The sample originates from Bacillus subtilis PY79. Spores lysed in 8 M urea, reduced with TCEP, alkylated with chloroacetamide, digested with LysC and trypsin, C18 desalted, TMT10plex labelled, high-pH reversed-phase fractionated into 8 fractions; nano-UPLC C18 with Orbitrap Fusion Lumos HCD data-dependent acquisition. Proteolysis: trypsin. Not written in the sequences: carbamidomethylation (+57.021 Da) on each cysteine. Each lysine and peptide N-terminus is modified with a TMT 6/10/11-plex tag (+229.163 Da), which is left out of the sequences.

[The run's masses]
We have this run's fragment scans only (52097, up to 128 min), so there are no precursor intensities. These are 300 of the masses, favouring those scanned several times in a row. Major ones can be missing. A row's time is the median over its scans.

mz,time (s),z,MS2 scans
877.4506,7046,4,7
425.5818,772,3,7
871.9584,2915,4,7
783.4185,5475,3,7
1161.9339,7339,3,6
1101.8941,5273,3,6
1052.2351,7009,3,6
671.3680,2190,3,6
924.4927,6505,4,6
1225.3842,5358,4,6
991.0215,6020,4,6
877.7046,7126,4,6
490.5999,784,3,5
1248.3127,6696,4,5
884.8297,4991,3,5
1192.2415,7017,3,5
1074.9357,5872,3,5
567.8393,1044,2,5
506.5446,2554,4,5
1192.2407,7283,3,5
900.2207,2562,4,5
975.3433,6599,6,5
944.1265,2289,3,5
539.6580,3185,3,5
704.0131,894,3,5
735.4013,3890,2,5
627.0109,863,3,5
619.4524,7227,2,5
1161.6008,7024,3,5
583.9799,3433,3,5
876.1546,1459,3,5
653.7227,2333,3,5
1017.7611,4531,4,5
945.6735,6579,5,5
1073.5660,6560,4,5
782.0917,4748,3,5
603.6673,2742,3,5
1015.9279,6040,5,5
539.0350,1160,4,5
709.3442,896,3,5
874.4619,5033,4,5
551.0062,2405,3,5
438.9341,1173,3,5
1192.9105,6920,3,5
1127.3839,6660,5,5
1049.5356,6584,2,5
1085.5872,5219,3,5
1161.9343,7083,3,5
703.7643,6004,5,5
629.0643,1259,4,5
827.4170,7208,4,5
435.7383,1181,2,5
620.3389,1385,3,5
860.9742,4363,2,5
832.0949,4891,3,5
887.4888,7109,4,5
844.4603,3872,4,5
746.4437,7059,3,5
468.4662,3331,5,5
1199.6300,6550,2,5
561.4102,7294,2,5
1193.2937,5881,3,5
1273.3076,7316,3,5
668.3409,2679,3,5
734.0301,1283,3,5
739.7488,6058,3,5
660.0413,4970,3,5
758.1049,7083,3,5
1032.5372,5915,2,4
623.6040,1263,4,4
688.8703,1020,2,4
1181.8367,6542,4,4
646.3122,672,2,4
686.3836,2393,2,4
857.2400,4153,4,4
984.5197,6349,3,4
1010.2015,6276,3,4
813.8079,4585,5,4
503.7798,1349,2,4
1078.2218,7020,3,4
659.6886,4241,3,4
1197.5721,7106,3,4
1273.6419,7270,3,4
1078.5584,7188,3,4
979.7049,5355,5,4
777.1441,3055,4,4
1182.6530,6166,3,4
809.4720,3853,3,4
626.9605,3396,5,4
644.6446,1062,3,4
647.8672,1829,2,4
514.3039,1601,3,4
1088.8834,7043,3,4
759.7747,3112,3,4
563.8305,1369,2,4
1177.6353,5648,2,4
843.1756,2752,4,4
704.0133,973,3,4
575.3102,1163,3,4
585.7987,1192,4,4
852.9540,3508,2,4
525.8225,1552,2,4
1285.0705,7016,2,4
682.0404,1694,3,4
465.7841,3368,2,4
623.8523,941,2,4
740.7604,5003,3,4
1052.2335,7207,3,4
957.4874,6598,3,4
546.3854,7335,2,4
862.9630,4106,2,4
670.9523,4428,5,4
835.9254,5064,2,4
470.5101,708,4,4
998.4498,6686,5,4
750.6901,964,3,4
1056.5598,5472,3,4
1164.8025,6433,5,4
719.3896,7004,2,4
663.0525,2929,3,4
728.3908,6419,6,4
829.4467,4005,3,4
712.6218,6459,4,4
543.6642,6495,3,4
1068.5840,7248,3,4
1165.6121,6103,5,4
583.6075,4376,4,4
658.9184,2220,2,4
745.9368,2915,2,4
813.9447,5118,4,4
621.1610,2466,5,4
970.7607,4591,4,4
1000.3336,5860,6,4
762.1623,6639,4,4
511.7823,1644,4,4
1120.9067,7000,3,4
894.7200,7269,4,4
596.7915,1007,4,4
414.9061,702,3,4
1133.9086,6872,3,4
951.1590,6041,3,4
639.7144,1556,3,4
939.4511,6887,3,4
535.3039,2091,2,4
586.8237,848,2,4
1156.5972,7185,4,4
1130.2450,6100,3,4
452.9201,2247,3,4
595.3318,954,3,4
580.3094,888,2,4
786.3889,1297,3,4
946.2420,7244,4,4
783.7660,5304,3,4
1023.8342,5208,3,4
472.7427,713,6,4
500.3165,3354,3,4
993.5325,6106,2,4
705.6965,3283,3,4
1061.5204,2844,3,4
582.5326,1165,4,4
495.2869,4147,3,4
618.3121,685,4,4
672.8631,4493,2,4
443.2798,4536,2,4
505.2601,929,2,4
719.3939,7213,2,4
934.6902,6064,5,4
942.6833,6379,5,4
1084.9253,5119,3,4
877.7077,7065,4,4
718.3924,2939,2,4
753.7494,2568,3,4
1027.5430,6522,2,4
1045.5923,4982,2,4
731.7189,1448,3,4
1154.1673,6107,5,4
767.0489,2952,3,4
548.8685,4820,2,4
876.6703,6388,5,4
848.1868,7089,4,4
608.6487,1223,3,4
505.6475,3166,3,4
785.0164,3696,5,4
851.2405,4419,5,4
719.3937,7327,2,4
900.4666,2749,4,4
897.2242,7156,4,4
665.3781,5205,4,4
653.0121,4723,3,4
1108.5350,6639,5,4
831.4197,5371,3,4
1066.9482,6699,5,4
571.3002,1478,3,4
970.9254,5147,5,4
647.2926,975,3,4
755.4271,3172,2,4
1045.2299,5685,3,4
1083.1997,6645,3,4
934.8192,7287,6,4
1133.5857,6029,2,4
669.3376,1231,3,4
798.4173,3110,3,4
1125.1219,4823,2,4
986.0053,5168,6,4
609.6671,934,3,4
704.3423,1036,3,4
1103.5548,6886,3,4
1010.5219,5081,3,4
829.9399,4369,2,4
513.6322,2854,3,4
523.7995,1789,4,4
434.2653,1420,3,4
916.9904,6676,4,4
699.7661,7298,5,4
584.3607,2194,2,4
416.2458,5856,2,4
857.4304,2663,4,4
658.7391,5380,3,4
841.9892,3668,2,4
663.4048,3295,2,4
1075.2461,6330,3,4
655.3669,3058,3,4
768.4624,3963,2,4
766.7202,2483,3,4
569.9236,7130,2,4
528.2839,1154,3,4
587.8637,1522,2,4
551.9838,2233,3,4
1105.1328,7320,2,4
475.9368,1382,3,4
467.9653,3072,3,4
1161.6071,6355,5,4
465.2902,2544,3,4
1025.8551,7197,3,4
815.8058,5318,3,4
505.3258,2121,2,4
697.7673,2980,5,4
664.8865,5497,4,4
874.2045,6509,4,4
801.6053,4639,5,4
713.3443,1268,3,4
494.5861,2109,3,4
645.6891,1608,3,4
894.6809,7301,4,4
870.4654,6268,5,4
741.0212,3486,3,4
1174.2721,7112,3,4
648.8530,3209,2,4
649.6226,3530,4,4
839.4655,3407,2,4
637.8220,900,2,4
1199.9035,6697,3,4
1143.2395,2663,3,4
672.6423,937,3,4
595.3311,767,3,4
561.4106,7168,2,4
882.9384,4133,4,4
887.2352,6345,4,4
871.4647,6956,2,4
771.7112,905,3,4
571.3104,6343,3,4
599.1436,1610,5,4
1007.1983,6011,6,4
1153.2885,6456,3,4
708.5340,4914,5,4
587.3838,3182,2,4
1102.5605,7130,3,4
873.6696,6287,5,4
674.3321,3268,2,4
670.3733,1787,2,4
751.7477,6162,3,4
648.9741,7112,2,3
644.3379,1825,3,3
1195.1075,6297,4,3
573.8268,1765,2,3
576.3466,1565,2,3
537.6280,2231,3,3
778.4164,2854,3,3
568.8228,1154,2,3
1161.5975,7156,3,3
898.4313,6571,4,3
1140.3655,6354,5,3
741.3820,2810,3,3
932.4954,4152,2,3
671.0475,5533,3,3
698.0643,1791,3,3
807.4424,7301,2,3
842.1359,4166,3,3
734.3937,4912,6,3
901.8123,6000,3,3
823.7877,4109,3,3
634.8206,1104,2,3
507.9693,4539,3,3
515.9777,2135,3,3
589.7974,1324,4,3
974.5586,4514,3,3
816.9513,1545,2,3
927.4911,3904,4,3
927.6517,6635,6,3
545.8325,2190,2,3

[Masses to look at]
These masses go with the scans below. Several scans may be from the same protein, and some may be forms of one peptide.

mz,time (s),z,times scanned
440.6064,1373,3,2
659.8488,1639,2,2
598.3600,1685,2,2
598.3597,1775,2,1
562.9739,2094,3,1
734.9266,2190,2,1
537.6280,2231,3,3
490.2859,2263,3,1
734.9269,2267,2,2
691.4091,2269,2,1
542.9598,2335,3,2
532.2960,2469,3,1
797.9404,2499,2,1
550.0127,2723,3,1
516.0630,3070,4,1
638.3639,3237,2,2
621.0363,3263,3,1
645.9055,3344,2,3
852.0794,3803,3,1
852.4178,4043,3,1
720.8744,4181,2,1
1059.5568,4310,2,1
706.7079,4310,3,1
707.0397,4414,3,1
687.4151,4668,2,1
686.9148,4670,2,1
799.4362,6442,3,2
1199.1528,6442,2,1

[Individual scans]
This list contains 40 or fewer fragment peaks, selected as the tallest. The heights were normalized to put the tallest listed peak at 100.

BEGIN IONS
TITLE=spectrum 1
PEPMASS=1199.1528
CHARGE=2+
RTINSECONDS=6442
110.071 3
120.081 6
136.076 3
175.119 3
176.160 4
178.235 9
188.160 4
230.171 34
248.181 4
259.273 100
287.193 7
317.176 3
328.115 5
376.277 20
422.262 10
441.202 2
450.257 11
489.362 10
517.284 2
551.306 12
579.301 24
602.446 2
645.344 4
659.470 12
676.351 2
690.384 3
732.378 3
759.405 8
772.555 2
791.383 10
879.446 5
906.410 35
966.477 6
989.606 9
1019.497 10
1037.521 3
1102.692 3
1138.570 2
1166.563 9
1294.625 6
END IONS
Ranked matches:
1) GYEPDDLFQIGCIGLLK with an M+1 precursor	very strong
Ions assigned: [(120.081, "immonium F"), (136.076, "immonium Y"), (230.171, "cleaved tag"), (287.193, "b1"), (328.115, "internal PDD"), (376.277, "y1"), (422.262, "a2"), (441.202, "internal PDDL"), (450.257, "b2"), (489.362, "y2"), (551.306, "a3"), (579.301, "b3"), (602.446, "y3"), (659.470, "y4"), (676.351, "b4"), (772.555, "y5"), (791.383, "b5"), (906.410, "b6"), (989.606, "y7"), (1019.497, "b7"), (1102.692, "y8"), (1138.570, "a8"), (1166.563, "b8"), (1294.625, "b9")]

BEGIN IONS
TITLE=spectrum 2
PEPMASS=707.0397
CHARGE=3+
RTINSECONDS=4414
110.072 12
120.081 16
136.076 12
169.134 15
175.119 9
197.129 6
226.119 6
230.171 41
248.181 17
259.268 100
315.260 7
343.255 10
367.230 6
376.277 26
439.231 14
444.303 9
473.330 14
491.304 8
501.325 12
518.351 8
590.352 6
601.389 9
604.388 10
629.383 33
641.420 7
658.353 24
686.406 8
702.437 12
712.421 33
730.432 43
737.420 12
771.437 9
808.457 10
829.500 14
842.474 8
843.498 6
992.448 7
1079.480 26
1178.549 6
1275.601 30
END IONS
Ranked matches:
1) ITGQTIPVSGAYFN(+0.98)YTR with an M+1 precursor	strong
Ions assigned: [(120.081, "immonium F"), (136.076, "immonium Y"), (169.134, "internal PV-CO"), (175.119, "y1"), (197.129, "internal PV"), (230.171, "cleaved tag"), (315.260, "a1"), (343.255, "b1"), (439.231, "y3"), (444.303, "b2"), (473.330, "a3"), (501.325, "b3"), (601.389, "a4"), (629.383, "b4"), (702.437, "a5"), (712.421, "b5-H2O"), (730.432, "b5"), (992.448, "y8"), (1079.480, "y9"), (1178.549, "y10"), (1275.601, "y11")]

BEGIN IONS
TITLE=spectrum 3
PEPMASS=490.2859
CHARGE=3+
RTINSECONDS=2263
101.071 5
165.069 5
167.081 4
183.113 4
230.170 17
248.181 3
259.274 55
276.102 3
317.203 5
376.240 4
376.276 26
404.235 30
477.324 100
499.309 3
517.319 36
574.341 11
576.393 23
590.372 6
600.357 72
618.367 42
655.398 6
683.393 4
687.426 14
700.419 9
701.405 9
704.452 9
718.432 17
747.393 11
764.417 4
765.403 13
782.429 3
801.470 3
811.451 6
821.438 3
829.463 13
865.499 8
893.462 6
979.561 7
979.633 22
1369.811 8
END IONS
Ranked matches:
1) SSLTM(+15.99)QVTK	very strong
Ions assigned: [(101.071, "immonium Q"), (230.170, "cleaved tag"), (276.102, "internal M(+15.99)Q"), (317.203, "b1"), (376.240, "a2"), (376.276, "y1"), (404.235, "b2"), (477.324, "y2"), (499.309, "b3-H2O"), (517.319, "b3"), (576.393, "y3"), (590.372, "a4"), (600.357, "b4-H2O"), (618.367, "b4"), (687.426, "y4-NH3"), (701.405, "b5-CH4SO"), (704.452, "y4"), (747.393, "b5-H2O"), (765.403, "b5"), (829.463, "b6-CH4SO"), (893.462, "b6")]

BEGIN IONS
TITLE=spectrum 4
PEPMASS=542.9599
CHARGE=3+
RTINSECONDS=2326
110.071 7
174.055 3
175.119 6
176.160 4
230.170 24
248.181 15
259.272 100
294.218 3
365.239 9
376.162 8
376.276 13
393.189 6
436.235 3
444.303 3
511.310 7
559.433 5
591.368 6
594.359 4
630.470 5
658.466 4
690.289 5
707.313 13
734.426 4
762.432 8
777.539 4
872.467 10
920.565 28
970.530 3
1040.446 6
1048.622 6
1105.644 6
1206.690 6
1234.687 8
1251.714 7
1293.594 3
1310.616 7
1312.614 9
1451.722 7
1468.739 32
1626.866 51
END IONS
Ranked matches:
1) KAFDQGEW(+31.99)R	strong
Ions assigned: [(175.119, "y1"), (230.170, "cleaved tag"), (294.218, "b1++"), (376.162, "y2-NH3"), (393.189, "y2"), (559.433, "a1"), (630.470, "a2"), (658.466, "b2"), (690.289, "y5-NH3"), (707.313, "y5"), (777.539, "a3"), (920.565, "b4"), (1040.446, "y8"), (1048.622, "b5"), (1105.644, "b6"), (1206.690, "a7"), (1234.687, "b7"), (1626.866, "prec")]

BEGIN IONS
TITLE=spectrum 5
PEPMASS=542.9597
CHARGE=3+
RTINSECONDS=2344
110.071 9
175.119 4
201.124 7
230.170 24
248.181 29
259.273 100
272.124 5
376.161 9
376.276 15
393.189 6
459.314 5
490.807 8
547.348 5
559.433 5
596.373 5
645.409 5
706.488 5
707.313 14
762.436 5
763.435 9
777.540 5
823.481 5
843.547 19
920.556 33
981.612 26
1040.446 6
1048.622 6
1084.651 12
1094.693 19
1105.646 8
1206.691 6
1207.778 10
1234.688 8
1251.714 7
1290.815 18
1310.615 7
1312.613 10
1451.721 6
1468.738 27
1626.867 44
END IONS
The same precursor as scan 4 and at about the same time. Recurring here: scan 4's b4, b5, b6, b7, y1, y2, y5 and y8.
Ranked matches:
1) KAFDQGEW(+31.99)R	strong
Ions assigned: [(175.119, "y1"), (230.170, "cleaved tag"), (376.161, "y2-NH3"), (393.189, "y2"), (559.433, "a1"), (707.313, "y5"), (777.540, "a3"), (920.556, "b4"), (1040.446, "y8"), (1048.622, "b5"), (1105.646, "b6"), (1206.691, "a7"), (1234.688, "b7"), (1626.867, "prec")]

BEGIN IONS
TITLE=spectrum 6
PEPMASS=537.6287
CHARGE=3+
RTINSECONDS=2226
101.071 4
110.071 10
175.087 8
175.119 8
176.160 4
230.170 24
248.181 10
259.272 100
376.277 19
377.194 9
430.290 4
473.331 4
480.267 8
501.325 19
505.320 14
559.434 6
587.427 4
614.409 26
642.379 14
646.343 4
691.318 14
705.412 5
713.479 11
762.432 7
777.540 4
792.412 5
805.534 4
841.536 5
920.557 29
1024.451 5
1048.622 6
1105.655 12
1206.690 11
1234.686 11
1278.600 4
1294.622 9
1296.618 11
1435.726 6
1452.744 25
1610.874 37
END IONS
Against scan 5, this peptide measures about 15.99 Da lighter. Recurring here: that scan's b4, b5, b7 and y1. Shifted by that mass: scan 5's y2 to 377.194, y5 to 691.318, y8 to 1024.451.
Ranked matches:
1) KAFDQGEW(+15.99)R	strong
Ions assigned: [(101.071, "immonium Q"), (175.119, "y1"), (230.170, "cleaved tag"), (377.194, "y2"), (559.434, "a1"), (587.427, "b1"), (691.318, "y5"), (777.540, "a3"), (805.534, "b3"), (920.557, "b4"), (1024.451, "y8"), (1048.622, "b5"), (1206.690, "a7"), (1234.686, "b7"), (1610.874, "prec")]

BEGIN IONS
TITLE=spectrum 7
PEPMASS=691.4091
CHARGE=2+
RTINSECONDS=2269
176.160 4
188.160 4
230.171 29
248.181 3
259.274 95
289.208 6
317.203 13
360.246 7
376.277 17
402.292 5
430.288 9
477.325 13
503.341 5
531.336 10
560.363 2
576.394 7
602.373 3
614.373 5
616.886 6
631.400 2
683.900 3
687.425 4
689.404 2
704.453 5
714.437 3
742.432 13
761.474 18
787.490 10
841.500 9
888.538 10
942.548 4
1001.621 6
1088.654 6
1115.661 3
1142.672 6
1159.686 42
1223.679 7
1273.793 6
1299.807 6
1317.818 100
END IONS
Relative to scan 3, the neutral mass is about 87.03 Da lighter. The peaks in common include that scan's b1, y1, y2, y3 and y4. Moved by the same mass: scan 3's b3 to 430.288 (b2 here), b4 to 531.336 (b3 here).
Ranked matches:
1) SLTM(+15.99)QVTK	very strong
Ions assigned: [(230.171, "cleaved tag"), (289.208, "a1"), (317.203, "b1"), (376.277, "y1"), (402.292, "a2"), (430.288, "b2"), (477.325, "y2"), (503.341, "a3"), (531.336, "b3"), (576.394, "y3"), (614.373, "b4-CH4SO"), (687.425, "y4-NH3"), (704.453, "y4"), (742.432, "b5-CH4SO"), (787.490, "y5-CH4SO"), (841.500, "b6-CH4SO"), (888.538, "y6-CH4SO"), (942.548, "b7-CH4SO"), (1001.621, "y7-CH4SO")]

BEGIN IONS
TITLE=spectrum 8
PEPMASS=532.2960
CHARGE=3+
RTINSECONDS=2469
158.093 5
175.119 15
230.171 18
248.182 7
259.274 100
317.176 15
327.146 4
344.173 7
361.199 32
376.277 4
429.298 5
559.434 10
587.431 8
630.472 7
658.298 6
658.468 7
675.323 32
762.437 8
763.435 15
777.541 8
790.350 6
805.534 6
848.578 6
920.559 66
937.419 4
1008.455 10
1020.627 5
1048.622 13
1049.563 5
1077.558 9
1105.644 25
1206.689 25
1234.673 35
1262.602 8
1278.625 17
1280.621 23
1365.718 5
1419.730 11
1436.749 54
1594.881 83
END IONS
Relative to scan 6, this peptide measures about 16.00 Da lighter. The peaks in common include that scan's b1, b3, b4, b5 and y1. Moved by the same mass: that scan's y2 to 361.199, y5 to 675.323, y8 to 1008.455.
Ranked matches:
1) KAFDQGEWR	very strong
Ions assigned: [(158.093, "y1-NH3"), (175.119, "y1"), (230.171, "cleaved tag"), (344.173, "y2-NH3"), (361.199, "y2"), (559.434, "a1"), (587.431, "b1"), (630.472, "a2"), (658.298, "y5-NH3"), (658.468, "b2"), (675.323, "y5"), (777.541, "a3"), (790.350, "y6"), (805.534, "b3"), (920.559, "b4"), (937.419, "y7"), (1008.455, "y8"), (1020.627, "a5"), (1048.622, "b5"), (1105.644, "b6"), (1594.881, "prec")]

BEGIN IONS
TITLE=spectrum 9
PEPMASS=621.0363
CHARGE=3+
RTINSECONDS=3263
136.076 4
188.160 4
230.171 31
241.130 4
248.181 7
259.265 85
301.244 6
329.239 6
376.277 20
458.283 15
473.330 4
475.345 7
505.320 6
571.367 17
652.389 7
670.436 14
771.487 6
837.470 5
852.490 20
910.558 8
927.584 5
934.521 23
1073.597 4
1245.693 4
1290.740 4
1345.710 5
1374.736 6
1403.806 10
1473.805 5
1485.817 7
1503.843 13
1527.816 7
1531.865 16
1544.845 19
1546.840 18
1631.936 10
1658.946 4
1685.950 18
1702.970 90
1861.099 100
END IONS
Ranked matches:
1) VEIVTRPANFEK	very strong
Ions assigned: [(230.171, "cleaved tag"), (301.244, "a1"), (329.239, "b1"), (376.277, "y1"), (458.283, "b2"), (505.320, "y2"), (571.367, "b3"), (652.389, "y3"), (670.436, "b4"), (771.487, "b5"), (837.470, "y5"), (910.558, "b6-NH3"), (927.584, "b6"), (934.521, "y6"), (1073.597, "y7-NH3"), (1290.740, "y9"), (1485.817, "b11"), (1861.099, "prec")]

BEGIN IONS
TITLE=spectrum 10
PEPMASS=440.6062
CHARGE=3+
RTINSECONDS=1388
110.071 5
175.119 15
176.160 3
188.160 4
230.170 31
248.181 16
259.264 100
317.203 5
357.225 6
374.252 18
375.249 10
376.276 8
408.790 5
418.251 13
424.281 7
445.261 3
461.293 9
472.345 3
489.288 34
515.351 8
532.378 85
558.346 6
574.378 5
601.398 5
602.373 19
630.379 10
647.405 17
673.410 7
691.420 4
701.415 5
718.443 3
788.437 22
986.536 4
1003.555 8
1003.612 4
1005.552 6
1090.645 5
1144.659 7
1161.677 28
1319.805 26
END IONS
Ranked matches:
1) SSIRDRK	weak
Ions assigned: [(230.170, "cleaved tag"), (317.203, "b1"), (357.225, "internal SIR"), (376.276, "y1"), (515.351, "y2-NH3"), (532.378, "y2"), (630.379, "y3-NH3"), (647.405, "y3")]

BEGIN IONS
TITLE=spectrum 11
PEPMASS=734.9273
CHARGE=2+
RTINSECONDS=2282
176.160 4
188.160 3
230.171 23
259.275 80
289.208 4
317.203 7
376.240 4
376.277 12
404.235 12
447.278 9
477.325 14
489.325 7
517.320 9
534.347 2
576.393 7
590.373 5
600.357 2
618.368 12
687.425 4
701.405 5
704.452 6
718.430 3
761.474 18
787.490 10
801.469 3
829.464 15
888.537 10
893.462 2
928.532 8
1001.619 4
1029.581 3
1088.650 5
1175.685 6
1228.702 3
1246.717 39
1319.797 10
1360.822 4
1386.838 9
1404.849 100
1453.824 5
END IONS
The same neutral mass as scan 3, at another charge and at about the same time. Shared peaks include scan 3's b2, b3, b4, b6, y1, y2, y3 and y4.
Ranked matches:
1) SSLTM(+15.99)QVTK	very strong
Ions assigned: [(230.171, "cleaved tag"), (289.208, "a1"), (317.203, "b1"), (376.240, "a2"), (376.277, "y1"), (404.235, "b2"), (477.325, "y2"), (489.325, "a3"), (517.320, "b3"), (576.393, "y3"), (590.373, "a4"), (600.357, "b4-H2O"), (618.368, "b4"), (687.425, "y4-NH3"), (701.405, "b5-CH4SO"), (704.452, "y4"), (787.490, "y5-CH4SO"), (829.464, "b6-CH4SO"), (888.537, "y6-CH4SO"), (893.462, "b6"), (928.532, "b7-CH4SO"), (1001.619, "y7-CH4SO"), (1029.581, "b8-CH4SO"), (1088.650, "y8-CH4SO")]

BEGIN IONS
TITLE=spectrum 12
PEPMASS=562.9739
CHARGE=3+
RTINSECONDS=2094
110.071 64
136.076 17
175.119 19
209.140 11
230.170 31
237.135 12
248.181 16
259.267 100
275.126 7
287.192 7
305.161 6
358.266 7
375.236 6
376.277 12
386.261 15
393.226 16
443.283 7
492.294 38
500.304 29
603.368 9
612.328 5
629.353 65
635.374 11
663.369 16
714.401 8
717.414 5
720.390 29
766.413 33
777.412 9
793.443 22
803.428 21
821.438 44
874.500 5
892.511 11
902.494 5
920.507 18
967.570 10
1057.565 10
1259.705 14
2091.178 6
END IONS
Ranked matches:
1) GVGGYGTVHHVAFR with an M+1 precursor	very strong
Ions assigned: [(110.071, "immonium H"), (136.076, "immonium Y"), (175.119, "y1"), (209.140, "internal VH-CO"), (230.170, "cleaved tag"), (237.135, "internal VH"), (275.126, "internal HH"), (287.192, "b1"), (305.161, "y2-NH3"), (358.266, "a2"), (386.261, "b2"), (393.226, "y3"), (443.283, "b3"), (492.294, "y4"), (500.304, "b4"), (612.328, "y5-NH3"), (629.353, "y5"), (635.374, "a5"), (663.369, "b5"), (720.390, "b6"), (766.413, "y6"), (793.443, "a7"), (803.428, "b7-H2O"), (821.438, "b7"), (892.511, "a8"), (902.494, "b8-H2O"), (920.507, "b8"), (1057.565, "b9")]

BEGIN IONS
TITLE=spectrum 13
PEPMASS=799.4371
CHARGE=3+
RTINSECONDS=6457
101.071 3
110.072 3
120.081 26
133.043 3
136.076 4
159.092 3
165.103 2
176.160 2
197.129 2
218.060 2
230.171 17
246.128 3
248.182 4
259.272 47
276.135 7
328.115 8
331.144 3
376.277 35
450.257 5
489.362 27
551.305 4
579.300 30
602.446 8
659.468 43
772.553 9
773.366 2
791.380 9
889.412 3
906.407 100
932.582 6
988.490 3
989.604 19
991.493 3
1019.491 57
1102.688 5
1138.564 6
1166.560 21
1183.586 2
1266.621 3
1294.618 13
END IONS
Ranked matches:
1) GYEPDDLFQIGCIGLLK	very strong
Ions assigned: [(101.071, "immonium Q"), (120.081, "immonium F"), (133.043, "immonium C(cam)"), (136.076, "immonium Y"), (218.060, "internal GC"), (230.171, "cleaved tag"), (276.135, "internal FQ"), (328.115, "internal PDD"), (331.144, "internal IGC"), (376.277, "y1"), (450.257, "b2"), (489.362, "y2"), (551.305, "a3"), (579.300, "b3"), (602.446, "y3"), (659.468, "y4"), (772.553, "y5"), (773.366, "b5-H2O"), (791.380, "b5"), (906.407, "b6"), (932.582, "y6"), (989.604, "y7"), (991.493, "a7"), (1019.491, "b7"), (1102.688, "y8"), (1138.564, "a8"), (1166.560, "b8"), (1266.621, "a9"), (1294.618, "b9")]

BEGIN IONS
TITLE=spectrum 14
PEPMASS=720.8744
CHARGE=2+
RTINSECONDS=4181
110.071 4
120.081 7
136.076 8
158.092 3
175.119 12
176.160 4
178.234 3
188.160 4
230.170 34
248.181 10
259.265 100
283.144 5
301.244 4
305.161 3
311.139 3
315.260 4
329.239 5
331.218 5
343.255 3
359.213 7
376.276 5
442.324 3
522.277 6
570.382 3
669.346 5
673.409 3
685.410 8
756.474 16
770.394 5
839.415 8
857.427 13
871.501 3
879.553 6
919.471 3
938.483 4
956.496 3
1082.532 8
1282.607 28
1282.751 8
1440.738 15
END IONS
Ranked matches:
1) EYFTSVYFR	very strong
Ions assigned: [(120.081, "immonium F"), (136.076, "immonium Y"), (158.092, "y1-NH3"), (175.119, "y1"), (230.170, "cleaved tag"), (305.161, "y2-NH3"), (331.218, "a1"), (359.213, "b1"), (522.277, "b2"), (669.346, "b3"), (770.394, "b4"), (839.415, "b5-H2O"), (857.427, "b5"), (919.471, "y7"), (938.483, "b6-H2O"), (956.496, "b6"), (1082.532, "y8"), (1440.738, "prec")]

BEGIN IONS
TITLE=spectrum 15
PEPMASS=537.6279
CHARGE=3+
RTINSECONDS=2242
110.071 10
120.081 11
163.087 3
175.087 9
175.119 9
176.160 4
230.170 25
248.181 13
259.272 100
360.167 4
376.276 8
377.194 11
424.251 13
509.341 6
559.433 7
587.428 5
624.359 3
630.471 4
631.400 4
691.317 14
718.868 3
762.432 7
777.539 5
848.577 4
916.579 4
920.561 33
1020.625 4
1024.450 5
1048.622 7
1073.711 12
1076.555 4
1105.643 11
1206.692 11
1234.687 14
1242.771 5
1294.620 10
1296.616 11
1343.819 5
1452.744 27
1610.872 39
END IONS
Same precursor as scan 6 and at about the same time. The peaks in common include scan 6's b1, b4, b5, b7, y1, y2, y5 and y8.
Ranked matches:
1) KAFDQGEW(+15.99)R	strong
Ions assigned: [(120.081, "immonium F"), (175.119, "y1"), (230.170, "cleaved tag"), (360.167, "y2-NH3"), (377.194, "y2"), (559.433, "a1"), (587.428, "b1"), (630.471, "a2"), (691.317, "y5"), (777.539, "a3"), (920.561, "b4"), (1020.625, "a5"), (1024.450, "y8"), (1048.622, "b5"), (1105.643, "b6"), (1206.692, "a7"), (1234.687, "b7"), (1610.872, "prec")]

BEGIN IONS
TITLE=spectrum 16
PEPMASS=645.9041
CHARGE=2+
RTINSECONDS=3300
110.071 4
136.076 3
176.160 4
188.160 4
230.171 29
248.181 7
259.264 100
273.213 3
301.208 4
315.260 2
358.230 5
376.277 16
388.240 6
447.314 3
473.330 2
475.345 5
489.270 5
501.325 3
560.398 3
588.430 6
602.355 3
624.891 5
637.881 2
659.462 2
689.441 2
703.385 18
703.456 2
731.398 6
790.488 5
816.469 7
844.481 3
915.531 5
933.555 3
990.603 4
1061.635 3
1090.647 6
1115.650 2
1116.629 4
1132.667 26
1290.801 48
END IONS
Ranked matches:
1) ASISDIVK	very strong
Ions assigned: [(230.171, "cleaved tag"), (273.213, "a1"), (301.208, "b1"), (376.277, "y1"), (388.240, "b2"), (473.330, "a3"), (475.345, "y2"), (501.325, "b3"), (588.430, "y3"), (703.385, "b5"), (703.456, "y4"), (790.488, "y5"), (816.469, "b6"), (915.531, "b7"), (990.603, "y7"), (1290.801, "prec")]

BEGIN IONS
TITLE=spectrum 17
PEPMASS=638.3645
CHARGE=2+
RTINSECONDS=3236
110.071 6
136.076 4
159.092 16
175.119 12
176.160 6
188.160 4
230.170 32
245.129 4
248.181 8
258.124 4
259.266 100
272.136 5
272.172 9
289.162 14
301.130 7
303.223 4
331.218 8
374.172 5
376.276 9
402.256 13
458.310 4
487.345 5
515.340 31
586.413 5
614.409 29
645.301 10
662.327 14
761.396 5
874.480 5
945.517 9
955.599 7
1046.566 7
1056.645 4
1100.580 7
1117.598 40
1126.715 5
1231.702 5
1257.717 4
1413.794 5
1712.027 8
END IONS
Ranked matches:
1) TALVPFENR	very strong
Ions assigned: [(175.119, "y1"), (230.170, "cleaved tag"), (272.136, "y2-NH3"), (289.162, "y2"), (303.223, "a1"), (331.218, "b1"), (374.172, "internal PFE"), (402.256, "b2"), (487.345, "a3"), (515.340, "b3"), (586.413, "a4"), (614.409, "b4"), (645.301, "y5-NH3"), (662.327, "y5"), (761.396, "y6"), (874.480, "y7"), (945.517, "y8")]

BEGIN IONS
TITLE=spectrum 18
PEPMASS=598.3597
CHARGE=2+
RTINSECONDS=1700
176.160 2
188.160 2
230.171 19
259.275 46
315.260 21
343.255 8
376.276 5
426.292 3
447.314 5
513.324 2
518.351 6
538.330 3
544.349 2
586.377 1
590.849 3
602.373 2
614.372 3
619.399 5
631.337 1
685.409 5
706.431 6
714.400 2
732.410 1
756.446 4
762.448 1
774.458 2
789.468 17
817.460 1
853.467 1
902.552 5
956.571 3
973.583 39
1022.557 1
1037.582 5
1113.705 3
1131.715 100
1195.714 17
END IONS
Ranked matches:
1) IM(+15.99)STAAK	very strong
Ions assigned: [(230.171, "cleaved tag"), (315.260, "a1"), (343.255, "b1"), (376.276, "y1"), (426.292, "b2-CH4SO"), (447.314, "y2"), (513.324, "b3-CH4SO"), (518.351, "y3"), (602.373, "y4-NH3"), (614.372, "b4-CH4SO"), (619.399, "y4"), (685.409, "b5-CH4SO"), (706.431, "y5"), (756.446, "b6-CH4SO"), (789.468, "y6-CH4SO"), (853.467, "y6"), (1195.714, "prec")]

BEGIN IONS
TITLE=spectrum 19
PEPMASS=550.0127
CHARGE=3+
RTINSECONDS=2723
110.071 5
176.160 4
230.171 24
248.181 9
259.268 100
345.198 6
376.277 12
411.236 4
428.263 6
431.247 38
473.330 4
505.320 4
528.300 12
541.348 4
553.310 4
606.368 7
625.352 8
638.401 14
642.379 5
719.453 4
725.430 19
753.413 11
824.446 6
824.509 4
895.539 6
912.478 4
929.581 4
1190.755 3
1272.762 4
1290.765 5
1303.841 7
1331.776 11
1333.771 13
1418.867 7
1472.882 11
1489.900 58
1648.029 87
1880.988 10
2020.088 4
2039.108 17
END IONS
Ranked matches:
1) DINKLTEK	strong
Ions assigned: [(230.171, "cleaved tag"), (345.198, "b1"), (376.277, "y1"), (505.320, "y2"), (606.368, "y3"), (719.453, "y4"), (929.581, "b4"), (1190.755, "y6"), (1272.762, "b7"), (1303.841, "y7"), (1648.029, "prec")]

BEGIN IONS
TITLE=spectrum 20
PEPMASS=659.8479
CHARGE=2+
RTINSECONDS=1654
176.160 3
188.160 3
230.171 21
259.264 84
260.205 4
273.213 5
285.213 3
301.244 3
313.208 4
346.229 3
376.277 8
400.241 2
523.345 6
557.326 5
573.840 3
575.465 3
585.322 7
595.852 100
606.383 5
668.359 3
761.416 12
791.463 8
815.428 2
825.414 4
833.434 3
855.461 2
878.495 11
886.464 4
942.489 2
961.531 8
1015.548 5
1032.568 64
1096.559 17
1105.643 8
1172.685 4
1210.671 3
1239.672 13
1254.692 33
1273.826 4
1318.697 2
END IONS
Ranked matches:
1) M(+15.99)SGQM(+15.99)FK	strong
Ions assigned: [(230.171, "cleaved tag"), (376.277, "y1"), (400.241, "b2-CH4SO"), (523.345, "y2"), (585.322, "b4-CH4SO"), (606.383, "y3-CH4SO"), (791.463, "y5-CH4SO"), (855.461, "y5"), (878.495, "y6-CH4SO"), (942.489, "y6"), (1318.697, "prec")]

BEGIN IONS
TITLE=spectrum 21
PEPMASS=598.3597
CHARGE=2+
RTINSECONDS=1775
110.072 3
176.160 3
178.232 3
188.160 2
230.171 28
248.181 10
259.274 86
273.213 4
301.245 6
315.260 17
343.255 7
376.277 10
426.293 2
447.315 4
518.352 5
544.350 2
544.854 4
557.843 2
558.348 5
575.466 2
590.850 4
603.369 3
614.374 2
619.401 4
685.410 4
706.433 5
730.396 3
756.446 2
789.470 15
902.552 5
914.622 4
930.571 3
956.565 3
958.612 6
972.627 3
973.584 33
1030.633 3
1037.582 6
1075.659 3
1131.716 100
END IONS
The same precursor as scan 18. Shared peaks include that scan's b1, y1, y2, y3, y4 and y5.
Ranked matches:
1) IM(+15.99)STAAK	strong
Ions assigned: [(230.171, "cleaved tag"), (315.260, "a1"), (343.255, "b1"), (376.277, "y1"), (426.293, "b2-CH4SO"), (447.315, "y2"), (518.352, "y3"), (614.374, "b4-CH4SO"), (619.401, "y4"), (685.410, "b5-CH4SO"), (706.433, "y5"), (756.446, "b6-CH4SO"), (789.470, "y6-CH4SO")]

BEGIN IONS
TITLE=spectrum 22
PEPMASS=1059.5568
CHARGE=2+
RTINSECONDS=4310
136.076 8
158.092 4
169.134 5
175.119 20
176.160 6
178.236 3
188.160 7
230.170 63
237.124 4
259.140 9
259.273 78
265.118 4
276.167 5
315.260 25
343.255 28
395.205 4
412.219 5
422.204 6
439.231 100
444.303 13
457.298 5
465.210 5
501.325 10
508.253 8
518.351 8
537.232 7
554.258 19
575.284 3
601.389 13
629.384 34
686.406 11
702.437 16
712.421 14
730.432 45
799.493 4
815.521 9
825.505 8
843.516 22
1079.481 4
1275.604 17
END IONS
Ranked matches:
1) ITGQTIPVSGAYFN(+0.98)YTR	very strong
Ions assigned: [(136.076, "immonium Y"), (158.092, "y1-NH3"), (175.119, "y1"), (230.170, "cleaved tag"), (237.124, "internal YT-CO"), (259.140, "y2-NH3"), (265.118, "internal YT"), (276.167, "y2"), (315.260, "a1"), (343.255, "b1"), (412.219, "internal PVSGA"), (422.204, "y3-NH3"), (439.231, "y3"), (444.303, "b2"), (501.325, "b3"), (537.232, "y4-NH3"), (554.258, "y4"), (575.284, "internal PVSGAY"), (601.389, "a4"), (629.384, "b4"), (702.437, "a5"), (712.421, "b5-H2O"), (730.432, "b5"), (815.521, "a6"), (825.505, "b6-H2O"), (843.516, "b6"), (1079.481, "y9"), (1275.604, "y11")]

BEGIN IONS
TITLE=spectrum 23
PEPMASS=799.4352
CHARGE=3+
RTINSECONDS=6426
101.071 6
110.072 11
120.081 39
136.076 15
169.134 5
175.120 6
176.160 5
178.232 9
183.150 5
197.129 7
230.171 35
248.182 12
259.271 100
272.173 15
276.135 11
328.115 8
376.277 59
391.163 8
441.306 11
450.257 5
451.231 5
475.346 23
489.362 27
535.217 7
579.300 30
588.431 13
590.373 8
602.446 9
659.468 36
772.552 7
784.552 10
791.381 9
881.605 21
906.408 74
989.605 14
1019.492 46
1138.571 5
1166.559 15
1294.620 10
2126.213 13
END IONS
Same precursor as scan 13. Recurring here: that scan's b8, b9, y1, y2, y3, y4, y5 and y7.
Ranked matches:
1) GYEPDDLFQIGCIGLLK	very strong
Ions assigned: [(101.071, "immonium Q"), (120.081, "immonium F"), (136.076, "immonium Y"), (230.171, "cleaved tag"), (276.135, "internal FQ"), (328.115, "internal PDD"), (376.277, "y1"), (450.257, "b2"), (489.362, "y2"), (579.300, "b3"), (602.446, "y3"), (659.468, "y4"), (772.552, "y5"), (791.381, "b5"), (906.408, "b6"), (989.605, "y7"), (1019.492, "b7"), (1138.571, "a8"), (1166.559, "b8"), (1294.620, "b9")]

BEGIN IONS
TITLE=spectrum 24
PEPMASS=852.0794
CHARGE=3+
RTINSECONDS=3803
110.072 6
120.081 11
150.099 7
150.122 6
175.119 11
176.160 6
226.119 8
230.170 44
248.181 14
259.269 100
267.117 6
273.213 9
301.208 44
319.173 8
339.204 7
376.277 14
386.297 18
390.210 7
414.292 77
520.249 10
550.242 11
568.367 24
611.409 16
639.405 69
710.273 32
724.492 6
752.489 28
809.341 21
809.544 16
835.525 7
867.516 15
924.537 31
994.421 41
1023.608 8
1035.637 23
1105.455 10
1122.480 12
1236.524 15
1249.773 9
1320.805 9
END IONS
Ranked matches:
1) AIPGALN(+0.98)GVM(+15.99)FNQGQVCCAGSR with an M+1 precursor	strong
Ions assigned: [(120.081, "immonium F"), (175.119, "y1"), (226.119, "internal PGA"), (230.170, "cleaved tag"), (273.213, "a1"), (301.208, "b1"), (319.173, "y3"), (339.204, "internal IPGA"), (386.297, "a2"), (390.210, "y4"), (414.292, "b2"), (550.242, "y5"), (568.367, "b4"), (611.409, "a5"), (639.405, "b5"), (710.273, "y6"), (724.492, "a6"), (752.489, "b6"), (809.341, "y7"), (867.516, "b7"), (924.537, "b8"), (994.421, "y9"), (1023.608, "b9"), (1105.455, "y10-NH3"), (1122.480, "y10"), (1236.524, "y11")]

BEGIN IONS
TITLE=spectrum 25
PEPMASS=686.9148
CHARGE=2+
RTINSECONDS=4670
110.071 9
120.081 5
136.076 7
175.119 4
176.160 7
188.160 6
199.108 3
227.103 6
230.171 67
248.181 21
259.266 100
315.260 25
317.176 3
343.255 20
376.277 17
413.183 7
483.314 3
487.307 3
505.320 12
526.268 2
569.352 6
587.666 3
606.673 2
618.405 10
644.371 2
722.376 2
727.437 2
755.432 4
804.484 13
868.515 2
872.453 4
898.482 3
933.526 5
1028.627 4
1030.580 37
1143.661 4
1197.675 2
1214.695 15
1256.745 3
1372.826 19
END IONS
Ranked matches:
1) LPEWLEK	very strong
Ions assigned: [(230.171, "cleaved tag"), (315.260, "a1"), (343.255, "b1"), (376.277, "y1"), (413.183, "internal PEW"), (487.307, "y2-H2O"), (505.320, "y2"), (526.268, "internal PEWL"), (569.352, "b3"), (618.405, "y3"), (727.437, "a4"), (755.432, "b4"), (804.484, "y4"), (868.515, "b5"), (933.526, "y5"), (1030.580, "y6"), (1372.826, "prec")]

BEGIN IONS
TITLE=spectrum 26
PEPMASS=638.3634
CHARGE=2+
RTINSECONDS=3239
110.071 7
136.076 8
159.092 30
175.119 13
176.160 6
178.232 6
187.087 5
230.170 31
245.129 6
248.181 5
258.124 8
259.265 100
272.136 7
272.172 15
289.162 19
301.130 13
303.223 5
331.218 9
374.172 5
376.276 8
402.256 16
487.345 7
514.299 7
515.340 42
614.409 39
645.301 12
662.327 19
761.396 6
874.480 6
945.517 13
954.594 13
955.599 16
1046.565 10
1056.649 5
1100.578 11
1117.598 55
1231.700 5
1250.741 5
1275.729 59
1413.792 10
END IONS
The same precursor as scan 17 and at about the same time. The peaks in common include that scan's b3, b4, y1, y2, y5, y6, y7 and y8.
Ranked matches:
1) TALVPFENR	strong
Ions assigned: [(175.119, "y1"), (230.170, "cleaved tag"), (272.136, "y2-NH3"), (289.162, "y2"), (303.223, "a1"), (331.218, "b1"), (374.172, "internal PFE"), (402.256, "b2"), (487.345, "a3"), (515.340, "b3"), (614.409, "b4"), (645.301, "y5-NH3"), (662.327, "y5"), (761.396, "y6"), (874.480, "y7"), (945.517, "y8"), (1275.729, "prec")]

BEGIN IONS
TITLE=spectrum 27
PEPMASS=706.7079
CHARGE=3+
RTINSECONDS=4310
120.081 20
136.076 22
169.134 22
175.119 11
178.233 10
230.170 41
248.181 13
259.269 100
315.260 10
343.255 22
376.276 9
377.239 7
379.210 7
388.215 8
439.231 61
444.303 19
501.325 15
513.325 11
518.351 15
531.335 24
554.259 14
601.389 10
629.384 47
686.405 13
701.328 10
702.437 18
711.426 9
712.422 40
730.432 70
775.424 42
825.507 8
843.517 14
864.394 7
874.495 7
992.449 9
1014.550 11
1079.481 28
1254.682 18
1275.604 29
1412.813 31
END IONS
Same neutral mass as scan 22, in a different charge state and at about the same time. Recurring here: that scan's b4, b5, b6, y1, y3, y4, y9 and y11.
Ranked matches:
1) ITGQTIPVSGAYFN(+0.98)YTR	very strong
Ions assigned: [(120.081, "immonium F"), (136.076, "immonium Y"), (175.119, "y1"), (230.170, "cleaved tag"), (315.260, "a1"), (343.255, "b1"), (439.231, "y3"), (444.303, "b2"), (501.325, "b3"), (554.259, "y4"), (601.389, "a4"), (629.384, "b4"), (701.328, "y5"), (702.437, "a5"), (712.422, "b5-H2O"), (730.432, "b5"), (825.507, "b6-H2O"), (843.517, "b6"), (864.394, "y6"), (992.449, "y8"), (1079.481, "y9"), (1275.604, "y11")]

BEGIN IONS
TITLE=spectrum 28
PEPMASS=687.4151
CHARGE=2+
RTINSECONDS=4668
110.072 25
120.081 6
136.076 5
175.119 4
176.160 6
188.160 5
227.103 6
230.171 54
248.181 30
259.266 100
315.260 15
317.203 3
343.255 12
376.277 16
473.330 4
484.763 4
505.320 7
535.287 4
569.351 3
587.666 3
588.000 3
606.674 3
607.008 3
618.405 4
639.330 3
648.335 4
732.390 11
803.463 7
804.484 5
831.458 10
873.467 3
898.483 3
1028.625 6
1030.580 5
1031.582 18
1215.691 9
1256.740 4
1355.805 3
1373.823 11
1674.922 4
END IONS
Ranked matches:
1) LPEWLEK with an M+1 precursor	very strong
Ions assigned: [(230.171, "cleaved tag"), (315.260, "a1"), (343.255, "b1"), (376.277, "y1"), (505.320, "y2"), (569.351, "b3"), (618.405, "y3"), (804.484, "y4"), (1030.580, "y6"), (1031.582, "y6 13C")]

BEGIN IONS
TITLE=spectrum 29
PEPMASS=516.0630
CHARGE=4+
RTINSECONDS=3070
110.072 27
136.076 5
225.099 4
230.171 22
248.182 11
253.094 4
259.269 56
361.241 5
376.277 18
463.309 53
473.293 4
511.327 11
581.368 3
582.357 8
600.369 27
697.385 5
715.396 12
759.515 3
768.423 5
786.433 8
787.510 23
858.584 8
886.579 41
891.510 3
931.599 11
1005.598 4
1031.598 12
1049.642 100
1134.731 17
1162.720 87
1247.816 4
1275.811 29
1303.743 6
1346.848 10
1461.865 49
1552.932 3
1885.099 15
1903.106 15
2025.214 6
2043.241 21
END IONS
Ranked matches:
1) AKEVYLLADHSK	very strong
Ions assigned: [(110.072, "immonium H"), (136.076, "immonium Y"), (225.099, "internal HS"), (230.171, "cleaved tag"), (253.094, "internal DH"), (376.277, "y1"), (463.309, "y2"), (582.357, "y3-H2O"), (600.369, "y3"), (697.385, "y4-H2O"), (715.396, "y4"), (759.515, "a3"), (768.423, "y5-H2O"), (786.433, "y5"), (787.510, "b3"), (858.584, "a4"), (886.579, "b4"), (1049.642, "b5"), (1134.731, "a6"), (1162.720, "b6"), (1247.816, "a7"), (1275.811, "b7"), (1346.848, "b8"), (1461.865, "b9")]

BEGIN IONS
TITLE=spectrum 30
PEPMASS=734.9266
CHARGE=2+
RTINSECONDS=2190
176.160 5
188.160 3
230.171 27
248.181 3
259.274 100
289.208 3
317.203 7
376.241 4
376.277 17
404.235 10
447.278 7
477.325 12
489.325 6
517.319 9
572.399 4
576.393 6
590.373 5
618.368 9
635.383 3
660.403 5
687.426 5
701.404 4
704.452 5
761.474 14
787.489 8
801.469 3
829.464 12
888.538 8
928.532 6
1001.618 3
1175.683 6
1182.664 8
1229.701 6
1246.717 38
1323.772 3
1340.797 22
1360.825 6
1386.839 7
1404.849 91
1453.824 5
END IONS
The same precursor as scan 11, but 2 min earlier. The peaks in common include that scan's b1, b2, b3, b4, y1, y2, y3 and y4.
Ranked matches:
1) SSLTM(+15.99)QVTK	very strong
Ions assigned: [(230.171, "cleaved tag"), (289.208, "a1"), (317.203, "b1"), (376.241, "a2"), (376.277, "y1"), (404.235, "b2"), (477.325, "y2"), (489.325, "a3"), (517.319, "b3"), (576.393, "y3"), (590.373, "a4"), (618.368, "b4"), (687.426, "y4-NH3"), (701.404, "b5-CH4SO"), (704.452, "y4"), (787.489, "y5-CH4SO"), (829.464, "b6-CH4SO"), (888.538, "y6-CH4SO"), (928.532, "b7-CH4SO"), (1001.618, "y7-CH4SO")]

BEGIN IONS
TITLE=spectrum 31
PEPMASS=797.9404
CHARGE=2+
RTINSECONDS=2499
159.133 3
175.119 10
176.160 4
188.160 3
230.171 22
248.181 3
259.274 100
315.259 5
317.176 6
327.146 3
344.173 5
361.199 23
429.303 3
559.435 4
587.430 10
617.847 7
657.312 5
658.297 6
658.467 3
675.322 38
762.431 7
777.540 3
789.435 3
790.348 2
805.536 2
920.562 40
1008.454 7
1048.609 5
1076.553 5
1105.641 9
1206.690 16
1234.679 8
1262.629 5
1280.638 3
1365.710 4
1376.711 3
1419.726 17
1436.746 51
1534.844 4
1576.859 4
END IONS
The same neutral mass as scan 8, at another charge and at about the same time. Recurring here: that scan's b3, b4, b6, y1, y2, y5, y6 and y8.
Ranked matches:
1) KAFDQGEWR	very strong
Ions assigned: [(175.119, "y1"), (230.171, "cleaved tag"), (344.173, "y2-NH3"), (361.199, "y2"), (559.435, "a1"), (587.430, "b1"), (617.847, "b7++"), (657.312, "y5-H2O"), (658.297, "y5-NH3"), (658.467, "b2"), (675.322, "y5"), (777.540, "a3"), (789.435, "prec-NH3++"), (790.348, "y6"), (805.536, "b3"), (920.562, "b4"), (1008.454, "y8"), (1105.641, "b6"), (1206.690, "a7"), (1234.679, "b7")]

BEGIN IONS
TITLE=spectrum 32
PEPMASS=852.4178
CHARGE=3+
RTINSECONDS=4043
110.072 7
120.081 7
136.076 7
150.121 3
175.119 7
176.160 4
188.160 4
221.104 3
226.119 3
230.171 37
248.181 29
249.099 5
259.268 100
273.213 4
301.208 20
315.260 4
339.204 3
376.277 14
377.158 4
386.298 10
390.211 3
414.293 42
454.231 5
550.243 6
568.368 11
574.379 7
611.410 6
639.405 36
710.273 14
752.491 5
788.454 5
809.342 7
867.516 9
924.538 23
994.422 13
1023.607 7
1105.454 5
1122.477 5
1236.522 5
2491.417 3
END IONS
Ranked matches:
1) AIPGALN(+0.98)GVM(+15.99)FNQGQVCCAGSR with an M+2 precursor	strong
Ions assigned: [(120.081, "immonium F"), (175.119, "y1"), (226.119, "internal PGA"), (230.171, "cleaved tag"), (273.213, "a1"), (301.208, "b1"), (339.204, "internal IPGA"), (386.298, "a2"), (390.211, "y4"), (414.293, "b2"), (454.231, "internal PGALN(+0.98)"), (550.243, "y5"), (568.368, "b4"), (611.410, "a5"), (639.405, "b5"), (710.273, "y6"), (752.491, "b6"), (809.342, "y7"), (867.516, "b7"), (924.538, "b8"), (994.422, "y9"), (1023.607, "b9"), (1105.454, "y10-NH3"), (1122.477, "y10"), (1236.522, "y11")]

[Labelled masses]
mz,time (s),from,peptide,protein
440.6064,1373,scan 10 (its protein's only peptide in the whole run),SSIRDRK (uncertain),"Polyribitolphosphotransferase (A0AAP1H8S2), if the peptide is right (rests on one peptide)"
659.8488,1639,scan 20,M(+15.99)SGQM(+15.99)FK,nrgB
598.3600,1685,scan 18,IM(+15.99)STAAK,dhaS
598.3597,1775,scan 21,IM(+15.99)STAAK,dhaS
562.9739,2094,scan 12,GVGGYGTVHHVAFR with an M+1 precursor,mhqE
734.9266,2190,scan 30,SSLTM(+15.99)QVTK,dhaS
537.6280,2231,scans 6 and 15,KAFDQGEW(+15.99)R,dhaS
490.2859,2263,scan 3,SSLTM(+15.99)QVTK,dhaS
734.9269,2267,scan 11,SSLTM(+15.99)QVTK,dhaS
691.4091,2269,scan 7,SLTM(+15.99)QVTK,dhaS
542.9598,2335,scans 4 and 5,KAFDQGEW(+31.99)R,dhaS
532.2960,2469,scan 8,KAFDQGEWR,dhaS
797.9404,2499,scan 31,KAFDQGEWR,dhaS
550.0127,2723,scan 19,DINKLTEK,iolR
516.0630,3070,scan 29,AKEVYLLADHSK,iolR
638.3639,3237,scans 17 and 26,TALVPFENR,iolR
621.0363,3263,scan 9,VEIVTRPANFEK,nrgB
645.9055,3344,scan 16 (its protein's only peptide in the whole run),ASISDIVK,yvdT (rests on one peptide)
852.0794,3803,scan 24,AIPGALN(+0.98)GVM(+15.99)FNQGQVCCAGSR with an M+1 precursor,dhaS
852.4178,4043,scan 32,AIPGALN(+0.98)GVM(+15.99)FNQGQVCCAGSR with an M+2 precursor,dhaS
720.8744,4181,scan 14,EYFTSVYFR,mhqE
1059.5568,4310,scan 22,ITGQTIPVSGAYFN(+0.98)YTR,dhaS
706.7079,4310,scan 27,ITGQTIPVSGAYFN(+0.98)YTR,dhaS
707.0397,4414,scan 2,ITGQTIPVSGAYFN(+0.98)YTR with an M+1 precursor,dhaS
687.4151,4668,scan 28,LPEWLEK with an M+1 precursor,mhqE
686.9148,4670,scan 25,LPEWLEK,mhqE
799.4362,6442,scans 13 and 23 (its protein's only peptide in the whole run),GYEPDDLFQIGCIGLLK,sigF (rests on one peptide)
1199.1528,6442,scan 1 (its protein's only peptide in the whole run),GYEPDDLFQIGCIGLLK with an M+1 precursor,sigF (rests on one peptide)

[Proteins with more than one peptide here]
- Scans 2, 3, 4, 5, 6, 7, 8, 11, 15, 18, 21, 22, 24, 27, 30, 31 and 32: 6 peptides of Putative aldehyde dehydrogenase DhaS (dhaS, O34660). These scans cover residues 2-10, 68-76, 138-154, 252-258 and 284-305 of its 495 residues.
- Scans 9 and 20: 2 peptides of Nitrogen regulatory PII-like protein (nrgB, Q07428). These scans cover residues 1-19 of its 116 residues.
- Scans 12, 14, 25 and 28: 3 peptides of Putative ring-cleaving dioxygenase MhqE (mhqE, O34543). These scans cover residues 206-219, 246-254 and 285-291 of its 303 residues.
- Scans 17, 19, 26 and 29: 3 peptides of HTH-type transcriptional regulator IolR (iolR, P46337). These scans cover residues 38-45, 61-69 and 198-209 of its 251 residues.